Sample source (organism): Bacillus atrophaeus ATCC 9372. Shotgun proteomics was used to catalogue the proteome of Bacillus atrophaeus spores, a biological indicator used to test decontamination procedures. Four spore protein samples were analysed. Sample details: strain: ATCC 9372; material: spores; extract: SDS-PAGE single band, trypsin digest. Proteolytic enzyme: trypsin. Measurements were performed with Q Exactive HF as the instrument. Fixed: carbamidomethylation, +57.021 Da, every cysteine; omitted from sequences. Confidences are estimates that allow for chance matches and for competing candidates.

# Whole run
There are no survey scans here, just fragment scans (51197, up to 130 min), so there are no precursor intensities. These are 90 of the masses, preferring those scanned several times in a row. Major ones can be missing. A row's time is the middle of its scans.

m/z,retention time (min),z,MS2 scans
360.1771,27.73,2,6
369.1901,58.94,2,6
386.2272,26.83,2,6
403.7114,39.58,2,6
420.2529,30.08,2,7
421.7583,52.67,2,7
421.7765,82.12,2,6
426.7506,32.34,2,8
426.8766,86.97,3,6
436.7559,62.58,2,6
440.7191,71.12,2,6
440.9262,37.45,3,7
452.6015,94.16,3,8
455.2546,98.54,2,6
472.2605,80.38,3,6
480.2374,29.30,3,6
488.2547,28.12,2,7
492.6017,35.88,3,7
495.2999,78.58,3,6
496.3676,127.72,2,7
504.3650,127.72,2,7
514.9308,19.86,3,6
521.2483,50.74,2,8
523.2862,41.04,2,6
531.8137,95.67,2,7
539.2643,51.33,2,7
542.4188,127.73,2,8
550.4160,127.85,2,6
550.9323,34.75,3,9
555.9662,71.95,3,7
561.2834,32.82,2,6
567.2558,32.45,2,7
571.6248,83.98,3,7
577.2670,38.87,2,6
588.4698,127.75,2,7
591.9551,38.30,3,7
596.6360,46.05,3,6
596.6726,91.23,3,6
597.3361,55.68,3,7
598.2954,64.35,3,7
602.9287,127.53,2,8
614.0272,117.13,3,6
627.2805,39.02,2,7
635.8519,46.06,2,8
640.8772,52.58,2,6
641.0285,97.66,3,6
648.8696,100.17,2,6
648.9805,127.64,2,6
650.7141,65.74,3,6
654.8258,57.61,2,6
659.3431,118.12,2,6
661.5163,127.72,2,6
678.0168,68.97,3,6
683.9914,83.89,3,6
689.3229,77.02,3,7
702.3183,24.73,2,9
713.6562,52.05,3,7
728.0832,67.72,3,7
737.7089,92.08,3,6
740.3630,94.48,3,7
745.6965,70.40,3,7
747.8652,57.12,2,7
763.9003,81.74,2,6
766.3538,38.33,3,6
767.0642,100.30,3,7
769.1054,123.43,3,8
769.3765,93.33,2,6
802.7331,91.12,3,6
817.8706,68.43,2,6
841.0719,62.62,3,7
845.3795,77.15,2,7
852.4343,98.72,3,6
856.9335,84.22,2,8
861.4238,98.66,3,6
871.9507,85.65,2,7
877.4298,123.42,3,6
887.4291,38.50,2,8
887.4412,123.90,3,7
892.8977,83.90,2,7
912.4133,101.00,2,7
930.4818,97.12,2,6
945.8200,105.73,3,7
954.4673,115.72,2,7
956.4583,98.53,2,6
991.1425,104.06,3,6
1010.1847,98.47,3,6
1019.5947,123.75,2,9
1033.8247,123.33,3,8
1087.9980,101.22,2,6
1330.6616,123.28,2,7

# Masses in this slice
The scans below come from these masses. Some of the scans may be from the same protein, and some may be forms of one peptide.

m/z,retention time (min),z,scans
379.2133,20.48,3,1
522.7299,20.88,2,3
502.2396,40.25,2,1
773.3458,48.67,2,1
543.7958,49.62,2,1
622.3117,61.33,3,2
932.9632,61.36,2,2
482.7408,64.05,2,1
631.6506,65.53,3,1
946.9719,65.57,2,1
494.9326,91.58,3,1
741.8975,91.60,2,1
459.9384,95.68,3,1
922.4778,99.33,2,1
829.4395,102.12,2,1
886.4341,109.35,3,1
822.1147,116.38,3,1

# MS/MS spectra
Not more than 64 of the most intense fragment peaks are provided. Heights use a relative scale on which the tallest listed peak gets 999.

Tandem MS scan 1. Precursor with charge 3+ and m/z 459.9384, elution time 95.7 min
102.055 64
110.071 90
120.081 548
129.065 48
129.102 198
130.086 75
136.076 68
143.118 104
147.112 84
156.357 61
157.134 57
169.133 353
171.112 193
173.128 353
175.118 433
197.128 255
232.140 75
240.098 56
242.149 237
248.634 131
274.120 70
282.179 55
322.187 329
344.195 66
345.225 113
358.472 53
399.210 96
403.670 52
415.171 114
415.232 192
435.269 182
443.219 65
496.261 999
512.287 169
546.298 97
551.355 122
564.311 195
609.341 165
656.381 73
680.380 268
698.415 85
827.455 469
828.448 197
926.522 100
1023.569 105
Assigned peaks: y1 175.12, y3 399.21, y4 496.26, y4(2+) 248.63, y5 609.34, y6 680.38, y7 827.46, y8 926.52, y9 1023.57, y9(2+) 512.29, b2 171.11, b3 242.15, b6 551.36, b7 698.42, a2 143.12, int. GA 129.07, int. PV-CO 169.13, int. PV 197.13, int. ALP 282.18, int. PVF 344.20, int. PVFA 415.23, imm(H) 110.07, imm(F) 120.08
Peptide matches:
* LGALPVFALPSHR (99%)
From: 2,3-dihydroxybenzoate-AMP ligase (BATR1942_13810, A0ABN3ZDB6)

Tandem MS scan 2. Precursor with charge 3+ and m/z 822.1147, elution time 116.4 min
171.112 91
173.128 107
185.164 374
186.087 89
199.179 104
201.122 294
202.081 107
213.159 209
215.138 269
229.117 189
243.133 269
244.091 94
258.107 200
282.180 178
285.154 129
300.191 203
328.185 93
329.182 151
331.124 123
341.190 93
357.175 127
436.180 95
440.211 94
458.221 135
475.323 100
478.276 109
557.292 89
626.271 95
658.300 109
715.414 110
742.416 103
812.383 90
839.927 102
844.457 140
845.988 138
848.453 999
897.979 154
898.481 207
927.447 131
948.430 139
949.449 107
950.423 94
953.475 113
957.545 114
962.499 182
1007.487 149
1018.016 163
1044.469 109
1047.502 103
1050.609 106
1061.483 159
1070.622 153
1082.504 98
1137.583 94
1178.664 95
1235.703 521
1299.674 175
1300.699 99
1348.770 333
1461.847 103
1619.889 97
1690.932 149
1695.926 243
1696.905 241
Assigned peaks: y6 715.41, y7 844.46, y8 957.55, y9 1070.62, y13(2+) 742.42, y15 1695.93, y15(2+) 848.45, y16(2+) 897.98, y17(2+) 962.50, b2 213.16, b3 300.19, y15-NH3(2+) 839.93, y18-NH3(2+) 1018.02, b3-H2O 282.18, a2 185.16, int. SLQ 329.18, int. QEV 357.18, int. SLQE 458.22, y16(2+) isotope 898.48
Peptide matches:
* VISLQEVPDALNDILENKIQGR (90%)
From: Oxidoreductase (BATR1942_02770, A0ABM5LUQ6)

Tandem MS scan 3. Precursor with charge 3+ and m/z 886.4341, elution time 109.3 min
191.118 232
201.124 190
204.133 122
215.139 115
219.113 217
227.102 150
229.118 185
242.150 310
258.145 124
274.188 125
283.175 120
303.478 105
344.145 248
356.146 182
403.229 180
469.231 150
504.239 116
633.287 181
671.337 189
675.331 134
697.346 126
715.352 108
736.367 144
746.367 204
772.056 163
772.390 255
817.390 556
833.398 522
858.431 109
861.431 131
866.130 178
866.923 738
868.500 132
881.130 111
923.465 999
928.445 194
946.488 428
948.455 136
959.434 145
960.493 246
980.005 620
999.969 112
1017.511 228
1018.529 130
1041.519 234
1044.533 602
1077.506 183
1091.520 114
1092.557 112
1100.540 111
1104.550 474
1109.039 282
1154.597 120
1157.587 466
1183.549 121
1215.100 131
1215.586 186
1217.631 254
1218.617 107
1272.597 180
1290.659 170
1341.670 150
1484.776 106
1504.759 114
Assigned peaks: y2 274.19, y3 403.23, y9 1077.51, y14(2+) 817.39, y15(2+) 866.92, y16(2+) 923.47, y17(2+) 980.01, y18(2+) 1044.53, y19(2+) 1109.04, y20(2+) 1157.59, y20(3+) 772.06, y21(2+) 1215.10, y22(2+) 1272.60, b2 229.12, b3 344.15, b17(2+) 948.46, y10-H2O 1215.59, y19-NH3(2+) 1100.54, b21-H2O(2+) 1183.55, a2 201.12, int. PE 227.10, int. PEE 356.15, int. PEEL 469.23, y20(3+) isotope 772.39
Peptide matches:
* LDDPEELIVNTQGRPMSPFDEVR (99%)
From: 2,3-dihydroxybenzoate-AMP ligase (BATR1942_13810, A0ABN3ZDB6)

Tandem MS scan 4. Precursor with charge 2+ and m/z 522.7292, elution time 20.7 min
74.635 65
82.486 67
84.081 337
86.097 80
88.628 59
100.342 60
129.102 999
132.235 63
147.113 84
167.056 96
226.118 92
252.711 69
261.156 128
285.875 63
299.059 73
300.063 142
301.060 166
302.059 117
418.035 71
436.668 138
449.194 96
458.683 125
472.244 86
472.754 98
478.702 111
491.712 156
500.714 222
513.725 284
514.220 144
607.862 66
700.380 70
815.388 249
Assigned peaks: -
Peptide matches: not identified

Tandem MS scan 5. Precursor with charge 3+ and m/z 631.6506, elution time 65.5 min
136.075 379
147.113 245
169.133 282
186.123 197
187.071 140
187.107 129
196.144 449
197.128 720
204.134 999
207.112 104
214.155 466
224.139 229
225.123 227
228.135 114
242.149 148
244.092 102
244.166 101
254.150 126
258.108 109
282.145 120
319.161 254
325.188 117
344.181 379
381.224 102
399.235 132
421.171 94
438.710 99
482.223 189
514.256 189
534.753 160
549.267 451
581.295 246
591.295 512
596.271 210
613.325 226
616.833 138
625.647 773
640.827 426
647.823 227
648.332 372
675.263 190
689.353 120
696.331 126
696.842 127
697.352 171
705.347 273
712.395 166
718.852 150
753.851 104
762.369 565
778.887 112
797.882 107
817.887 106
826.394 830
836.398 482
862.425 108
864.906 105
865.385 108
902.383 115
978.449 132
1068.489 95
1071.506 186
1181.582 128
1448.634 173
Assigned peaks: y1 147.11, y2 204.13, y3 319.16, y4 482.22, y5 581.30, y6 696.33, y9 1068.49, y9(2+) 534.75, y10 1181.58, y10(2+) 591.30, y11(2+) 640.83, y12(2+) 705.35, y13(2+) 762.37, y14(2+) 797.88, y15(2+) 826.39, b2 242.15, y2-H2O 186.12, y2-NH3 187.11, y12-NH3(2+) 696.84, y13-NH3(2+) 753.85, y15-NH3(2+) 817.89, b2-H2O 224.14, b2-NH3 225.12, b3-NH3 282.15, b6-NH3 596.27, b12-H2O(2+) 647.82, b13-H2O(2+) 697.35, b14-H2O(2+) 778.89, b15-H2O(2+) 836.40, b16-H2O(2+) 864.91, a2 214.16, prec-H2O(3+) 625.65, int. NE 244.09, imm(Y) 136.08
Peptide matches:
* QLGANEVISREDVYDGK (99%)
From: Oxidoreductase (BATR1942_02770, A0ABM5LUQ6)

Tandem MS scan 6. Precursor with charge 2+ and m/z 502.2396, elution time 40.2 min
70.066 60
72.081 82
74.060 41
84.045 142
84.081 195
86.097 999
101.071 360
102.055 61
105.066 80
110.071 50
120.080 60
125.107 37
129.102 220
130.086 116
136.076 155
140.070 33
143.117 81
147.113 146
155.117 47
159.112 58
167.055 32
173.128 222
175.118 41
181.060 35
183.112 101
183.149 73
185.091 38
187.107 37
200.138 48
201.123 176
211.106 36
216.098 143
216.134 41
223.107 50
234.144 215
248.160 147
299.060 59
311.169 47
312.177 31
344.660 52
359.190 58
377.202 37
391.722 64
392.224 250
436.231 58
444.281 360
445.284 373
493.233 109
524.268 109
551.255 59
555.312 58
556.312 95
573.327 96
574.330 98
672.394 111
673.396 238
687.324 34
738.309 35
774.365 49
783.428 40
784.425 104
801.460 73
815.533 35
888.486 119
Assigned peaks: y1 147.11, y2 248.16, y3 377.20, y4 524.27, y6 774.37, y1-H2O 129.10, y1-NH3 130.09, y3-H2O 359.19, b6-H2O 738.31, a1 101.07, prec-H2O(2+) 493.23, imm(T) 74.06, imm(E-H2O) 84.05, imm(K-NH3) 84.08, imm(E) 102.06, imm(F) 120.08, imm(Y) 136.08
Peptide matches:
* QTSYFETK (99%)
From: YtkD (BATR1942_13095, A0ABN3ZH54)

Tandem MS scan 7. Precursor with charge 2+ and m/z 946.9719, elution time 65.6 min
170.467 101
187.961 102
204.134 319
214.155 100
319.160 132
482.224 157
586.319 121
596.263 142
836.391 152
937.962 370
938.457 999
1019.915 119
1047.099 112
Same neutral mass as scan 5, in a different charge state and at about the same time. The peaks in common include scan 5's y2, y3 and y4.
Assigned peaks: y2 204.13, y3 319.16, y4 482.22, b6-NH3 596.26, b15-H2O(2+) 836.39, a2 214.16, prec-H2O(2+) 937.96, prec-NH3(2+) 938.46
Peptide matches:
* QLGANEVISREDVYDGK (60%)
From: Oxidoreductase (BATR1942_02770, A0ABM5LUQ6), if the peptide is right

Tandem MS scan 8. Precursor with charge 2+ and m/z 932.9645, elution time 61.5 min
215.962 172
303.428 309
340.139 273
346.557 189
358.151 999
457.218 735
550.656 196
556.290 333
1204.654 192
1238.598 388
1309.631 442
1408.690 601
Assigned peaks: y12 1238.60, y13 1309.63, y14 1408.69, b3 358.15, b4 457.22, b5 556.29, b3-H2O 340.14
Peptide matches:
* GYHVVASTGNQAAADYLK (60%)
From: Oxidoreductase (BATR1942_02770, A0ABM5LUQ6), if the peptide is right

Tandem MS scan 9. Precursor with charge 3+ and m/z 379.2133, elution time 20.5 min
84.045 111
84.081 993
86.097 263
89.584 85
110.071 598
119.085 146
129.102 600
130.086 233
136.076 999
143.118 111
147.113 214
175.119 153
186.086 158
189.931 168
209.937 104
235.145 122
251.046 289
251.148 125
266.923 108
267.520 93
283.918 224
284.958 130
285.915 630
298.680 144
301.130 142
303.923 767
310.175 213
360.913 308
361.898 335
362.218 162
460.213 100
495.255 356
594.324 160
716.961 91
Assigned peaks: y1 147.11, y2 310.18, y4 495.26, y5 594.32, y1-H2O 129.10, y1-NH3 130.09, b3-NH3 362.22, imm(Q-NH3) 84.05, imm(K-NH3) 84.08, imm(L/I) 86.10, imm(H) 110.07, imm(Y) 136.08
Peptide matches:
* KLHYVGQYK (99%)
From: YtkD (BATR1942_13095, A0ABN3ZH54)

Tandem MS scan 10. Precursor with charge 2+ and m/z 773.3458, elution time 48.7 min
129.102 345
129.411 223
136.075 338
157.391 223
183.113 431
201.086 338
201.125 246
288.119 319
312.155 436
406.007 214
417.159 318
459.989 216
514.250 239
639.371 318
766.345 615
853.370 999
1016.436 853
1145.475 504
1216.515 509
Assigned peaks: y7 766.35, y8 853.37, y9 1016.44, y10 1145.48, y11 1216.52, b2 201.13, b2-H2O 183.11, b3-H2O 312.16, int. EA 201.09, int. SEA 288.12, int. SEAE 417.16, imm(Y) 136.08
Peptide matches:
* ISEAEYSGYREGAN (90%)
From: Inhibitor of the autophosphorylation reaction of KinA (BATR1942_20755, A0ABM5M4H5)

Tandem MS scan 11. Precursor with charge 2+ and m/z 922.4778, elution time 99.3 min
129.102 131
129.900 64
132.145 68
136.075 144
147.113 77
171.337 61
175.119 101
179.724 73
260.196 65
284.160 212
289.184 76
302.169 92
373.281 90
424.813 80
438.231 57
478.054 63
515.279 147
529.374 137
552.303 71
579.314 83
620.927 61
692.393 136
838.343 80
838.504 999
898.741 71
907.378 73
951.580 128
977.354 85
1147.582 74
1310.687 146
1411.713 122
Assigned peaks: y1 147.11, y2 260.20, y3 373.28, y5 529.37, y8 838.50, y9 951.58, y12 1310.69, y13 1411.71, b3 302.17, y1-H2O 129.10, b3-H2O 284.16, int. PPDGVL 579.31
Peptide matches:
* VTTMTDEDLPPDGVLIK (90%)
From: Oxidoreductase (BATR1942_02770, A0ABM5LUQ6)

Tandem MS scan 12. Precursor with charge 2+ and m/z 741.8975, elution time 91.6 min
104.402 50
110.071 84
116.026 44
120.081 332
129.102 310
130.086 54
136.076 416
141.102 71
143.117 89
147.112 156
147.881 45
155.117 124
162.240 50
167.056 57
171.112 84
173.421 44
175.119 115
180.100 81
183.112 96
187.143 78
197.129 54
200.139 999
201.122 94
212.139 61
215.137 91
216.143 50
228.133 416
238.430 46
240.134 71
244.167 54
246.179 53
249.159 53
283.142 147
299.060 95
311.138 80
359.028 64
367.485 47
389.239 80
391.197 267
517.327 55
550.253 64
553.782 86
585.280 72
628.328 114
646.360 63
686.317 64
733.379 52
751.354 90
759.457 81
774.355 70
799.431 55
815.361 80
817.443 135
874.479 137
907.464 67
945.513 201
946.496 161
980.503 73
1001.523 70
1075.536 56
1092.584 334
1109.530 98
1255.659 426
Assigned peaks: y1 147.11, y3 389.24, y4 517.33, y6 759.46, y7 874.48, y8 945.51, y9 1092.58, y10 1255.66, y10(2+) 628.33, b2 228.13, b3 391.20, y1-H2O 129.10, y1-NH3 130.09, a2 200.14, prec-NH3(2+) 733.38, int. YF-CO 283.14, int. YF 311.14, imm(F) 120.08, imm(Y) 136.08
Peptide matches:
* NIYFADIEKLEK (99%)
From: YtkD (BATR1942_13095, A0ABN3ZH54)

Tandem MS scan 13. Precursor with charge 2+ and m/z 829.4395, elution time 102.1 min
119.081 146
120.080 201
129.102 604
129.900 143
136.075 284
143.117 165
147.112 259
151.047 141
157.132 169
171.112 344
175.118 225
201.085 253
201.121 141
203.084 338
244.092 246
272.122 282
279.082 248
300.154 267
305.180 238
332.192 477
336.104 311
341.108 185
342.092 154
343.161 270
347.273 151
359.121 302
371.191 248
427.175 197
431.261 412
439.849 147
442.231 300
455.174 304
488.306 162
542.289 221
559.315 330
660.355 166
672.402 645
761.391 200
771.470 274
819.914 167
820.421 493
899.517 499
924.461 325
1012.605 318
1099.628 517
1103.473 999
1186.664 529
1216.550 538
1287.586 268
Assigned peaks: y1 147.11, y4 332.19, y5 431.26, y6 559.32, y7 672.40, y8 771.47, y9 899.52, y10 1012.61, y11 1099.63, y12 1186.66, b2 244.09, b3 359.12, y1-H2O 129.10, y2-NH3 201.12, y6-NH3 542.29, b3-H2O 341.11, b3-NH3 342.09, b4-NH3 455.17, prec-H2O(2+) 820.42
Peptide matches:
* QDDLSSLQVLQVGGAK (99%)
From: 2,3-dihydroxybenzoate-AMP ligase (BATR1942_13810, A0ABN3ZDB6)

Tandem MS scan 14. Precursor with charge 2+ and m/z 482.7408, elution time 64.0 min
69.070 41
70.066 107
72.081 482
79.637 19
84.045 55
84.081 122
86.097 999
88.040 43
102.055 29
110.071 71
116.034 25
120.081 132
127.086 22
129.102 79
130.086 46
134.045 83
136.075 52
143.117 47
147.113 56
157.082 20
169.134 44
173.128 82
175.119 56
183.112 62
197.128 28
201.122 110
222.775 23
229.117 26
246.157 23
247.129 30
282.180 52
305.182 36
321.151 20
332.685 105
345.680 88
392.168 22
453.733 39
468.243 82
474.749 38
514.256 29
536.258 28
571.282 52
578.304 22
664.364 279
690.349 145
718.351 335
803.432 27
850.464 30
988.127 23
Assigned peaks: y1 134.05, y2 247.13, b4 514.26, b5 571.28, b6 718.35, y1-H2O 116.03, y2-H2O 229.12, imm(E-H2O) 84.05, imm(L/I) 86.10, imm(D) 88.04, imm(E) 102.06, imm(F) 120.08
Peptide matches:
* LREDGFID (95%)
From: YtkD (BATR1942_13095, A0ABN3ZH54)
Probably mixed in: LSVPVYGTK, charge 2, m/z 482.28; its peaks: y1 147.11, b2 201.12, y3 305.18, y4 468.24, y6 664.36, y8 850.46

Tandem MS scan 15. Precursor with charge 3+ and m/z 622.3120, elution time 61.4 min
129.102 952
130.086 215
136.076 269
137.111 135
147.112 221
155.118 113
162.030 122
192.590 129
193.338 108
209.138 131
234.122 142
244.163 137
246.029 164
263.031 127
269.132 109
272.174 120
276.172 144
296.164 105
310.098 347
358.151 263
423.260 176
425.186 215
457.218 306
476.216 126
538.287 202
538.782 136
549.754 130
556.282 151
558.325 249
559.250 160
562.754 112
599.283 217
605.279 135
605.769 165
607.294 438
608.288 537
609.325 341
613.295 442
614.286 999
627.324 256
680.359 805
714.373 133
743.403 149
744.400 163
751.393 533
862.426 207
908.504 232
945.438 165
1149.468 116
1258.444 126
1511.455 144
Assigned peaks: y1 147.11, y3 423.26, y4 538.29, y5 609.33, y6 680.36, y7 751.39, b3 358.15, b4 457.22, b5 556.28, b6 627.32, y1-H2O 129.10, y1-NH3 130.09, y5-H2O(2+) 296.16, y8-NH3 862.43, imm(Y) 136.08
Peptide matches:
* GYHVVASTGNQAAADYLK (99%)
From: Oxidoreductase (BATR1942_02770, A0ABM5LUQ6)

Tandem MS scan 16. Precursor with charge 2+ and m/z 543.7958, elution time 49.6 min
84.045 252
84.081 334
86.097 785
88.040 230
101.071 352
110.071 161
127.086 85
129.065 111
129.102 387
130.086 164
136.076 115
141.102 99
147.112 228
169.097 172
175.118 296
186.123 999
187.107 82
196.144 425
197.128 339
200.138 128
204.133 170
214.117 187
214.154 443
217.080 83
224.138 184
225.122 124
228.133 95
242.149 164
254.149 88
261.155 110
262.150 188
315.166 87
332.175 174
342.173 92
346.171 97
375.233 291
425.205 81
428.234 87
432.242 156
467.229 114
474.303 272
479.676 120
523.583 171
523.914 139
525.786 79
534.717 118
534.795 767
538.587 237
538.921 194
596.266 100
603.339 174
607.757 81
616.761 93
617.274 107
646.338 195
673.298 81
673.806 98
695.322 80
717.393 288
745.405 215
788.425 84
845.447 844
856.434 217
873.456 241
Assigned peaks: y1 175.12, y2 262.15, y3 375.23, y4 474.30, y5 603.34, y6 717.39, y7 788.43, y8 845.45, b2 242.15, b2-H2O 224.14, b2-NH3 225.12, b5-NH3 467.23, b6-NH3 596.27, b7-NH3 695.32, a1 101.07, a2 214.15, prec-H2O(2+) 534.80, int. GA 129.07, imm(E-H2O) 84.05, imm(L/I) 86.10
Peptide matches:
* QLGANEVISR (90%)
From: Oxidoreductase (BATR1942_02770, A0ABM5LUQ6)

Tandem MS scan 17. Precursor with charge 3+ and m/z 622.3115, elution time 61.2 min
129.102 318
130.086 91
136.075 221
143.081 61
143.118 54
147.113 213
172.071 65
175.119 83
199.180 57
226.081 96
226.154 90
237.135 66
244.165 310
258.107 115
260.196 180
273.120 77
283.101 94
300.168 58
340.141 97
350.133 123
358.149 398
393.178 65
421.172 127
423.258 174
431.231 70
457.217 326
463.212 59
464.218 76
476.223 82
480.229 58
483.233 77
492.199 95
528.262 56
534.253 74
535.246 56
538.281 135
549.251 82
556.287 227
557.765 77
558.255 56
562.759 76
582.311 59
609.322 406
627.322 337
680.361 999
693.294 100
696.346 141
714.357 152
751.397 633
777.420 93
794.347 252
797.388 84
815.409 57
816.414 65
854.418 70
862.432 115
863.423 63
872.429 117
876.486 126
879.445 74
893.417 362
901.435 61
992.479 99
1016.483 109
Same precursor as scan 15 and at about the same time. The peaks in common include scan 15's b5, b6, y1, y3, y4, y5, y6 and y7.
Assigned peaks: y1 147.11, y2 260.20, y3 423.26, y4 538.28, y5 609.32, y6 680.36, y7 751.40, y8 879.45, b3 358.15, b4 457.22, b5 556.29, b6 627.32, b7 714.36, b8 815.41, b9 872.43, b11(2+) 557.77, y1-H2O 129.10, y1-NH3 130.09, y8-NH3 862.43, y8-H2O(2+) 431.23, b3-H2O 340.14, b7-H2O 696.35, b8-H2O 797.39, b9-H2O 854.42, b11-NH3(2+) 549.25, int. AA 143.08, int. GN 172.07, int. HV 237.14, int. AAD 258.11, int. TGN 273.12, int. ADY 350.13, int. AADY 421.17, imm(Y) 136.08
Peptide matches:
* GYHVVASTGNQAAADYLK (99%)
From: Oxidoreductase (BATR1942_02770, A0ABM5LUQ6)

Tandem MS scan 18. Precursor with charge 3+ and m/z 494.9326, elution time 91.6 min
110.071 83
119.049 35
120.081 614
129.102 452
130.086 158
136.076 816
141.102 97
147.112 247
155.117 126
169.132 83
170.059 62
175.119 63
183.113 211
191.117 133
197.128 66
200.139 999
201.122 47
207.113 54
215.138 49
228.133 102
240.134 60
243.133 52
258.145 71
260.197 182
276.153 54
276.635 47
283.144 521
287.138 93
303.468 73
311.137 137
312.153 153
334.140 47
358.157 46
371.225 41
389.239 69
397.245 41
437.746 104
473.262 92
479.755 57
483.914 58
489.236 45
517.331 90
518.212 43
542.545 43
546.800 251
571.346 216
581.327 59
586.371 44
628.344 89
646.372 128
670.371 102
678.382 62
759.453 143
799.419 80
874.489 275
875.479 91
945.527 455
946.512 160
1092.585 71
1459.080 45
Same neutral mass as scan 12, in a different charge state and at about the same time. The peaks in common include scan 12's y1, y3, y4, y6, y7, y8, y9 and y10(2+).
Assigned peaks: y1 147.11, y2 276.15, y3 389.24, y4 517.33, y5 646.37, y6 759.45, y7 874.49, y7(2+) 437.75, y8 945.53, y8(2+) 473.26, y9 1092.59, y9(2+) 546.80, y10(2+) 628.34, b2 228.13, y1-H2O 129.10, y1-NH3 130.09, y2-H2O 258.15, y3-H2O 371.23, a2 200.14, int. IE-CO 215.14, int. IE 243.13, int. YF-CO 283.14, int. YF 311.14, int. FAD 334.14, int. DIE 358.16, imm(F) 120.08, imm(Y) 136.08
Peptide matches:
* NIYFADIEKLEK (99%)
From: YtkD (BATR1942_13095, A0ABN3ZH54)

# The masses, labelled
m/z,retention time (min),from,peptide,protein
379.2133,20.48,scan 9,KLHYVGQYK,YtkD (A0ABN3ZH54)
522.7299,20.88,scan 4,unknown,-
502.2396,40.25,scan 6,QTSYFETK,YtkD (A0ABN3ZH54)
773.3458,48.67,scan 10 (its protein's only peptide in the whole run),ISEAEYSGYREGAN,Inhibitor of the autophosphorylation reaction of KinA (A0ABM5M4H5) (rests on one peptide)
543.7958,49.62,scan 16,QLGANEVISR,Oxidoreductase (A0ABM5LUQ6)
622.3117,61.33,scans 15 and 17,GYHVVASTGNQAAADYLK,Oxidoreductase (A0ABM5LUQ6)
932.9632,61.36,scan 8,GYHVVASTGNQAAADYLK (uncertain),"Oxidoreductase (A0ABM5LUQ6), if the peptide is right"
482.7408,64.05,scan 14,LREDGFID,YtkD (A0ABN3ZH54)
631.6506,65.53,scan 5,QLGANEVISREDVYDGK,Oxidoreductase (A0ABM5LUQ6)
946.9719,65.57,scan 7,QLGANEVISREDVYDGK (uncertain),"Oxidoreductase (A0ABM5LUQ6), if the peptide is right"
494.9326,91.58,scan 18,NIYFADIEKLEK,YtkD (A0ABN3ZH54)
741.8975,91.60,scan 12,NIYFADIEKLEK,YtkD (A0ABN3ZH54)
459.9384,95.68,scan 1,LGALPVFALPSHR,"2,3-dihydroxybenzoate-AMP ligase (A0ABN3ZDB6)"
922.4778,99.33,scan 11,VTTMTDEDLPPDGVLIK,Oxidoreductase (A0ABM5LUQ6)
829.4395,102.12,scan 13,QDDLSSLQVLQVGGAK,"2,3-dihydroxybenzoate-AMP ligase (A0ABN3ZDB6)"
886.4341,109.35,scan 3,LDDPEELIVNTQGRPMSPFDEVR,"2,3-dihydroxybenzoate-AMP ligase (A0ABN3ZDB6)"
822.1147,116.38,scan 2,VISLQEVPDALNDILENKIQGR,Oxidoreductase (A0ABM5LUQ6)

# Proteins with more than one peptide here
- Scans 1, 3 and 13: 3 peptides of 2,3-dihydroxybenzoate-AMP ligase (BATR1942_13810, A0ABN3ZDB6). These scans cover residues 98-110, 294-309 and 342-364 of its 542 residues.
- Scans 2, 5, 11, 15, 16 and 17: 5 peptides of Oxidoreductase (BATR1942_02770, A0ABM5LUQ6). These scans cover residues 21-37, 175-209 and 304-325 of its 330 residues. Scans 7 and 8 may belong here too.
- Scans 6, 9, 12, 14 and 18: 4 peptides of YtkD (BATR1942_13095, A0ABN3ZH54). These scans cover residues 79-87, 98-117 and 151-158 of its 158 residues.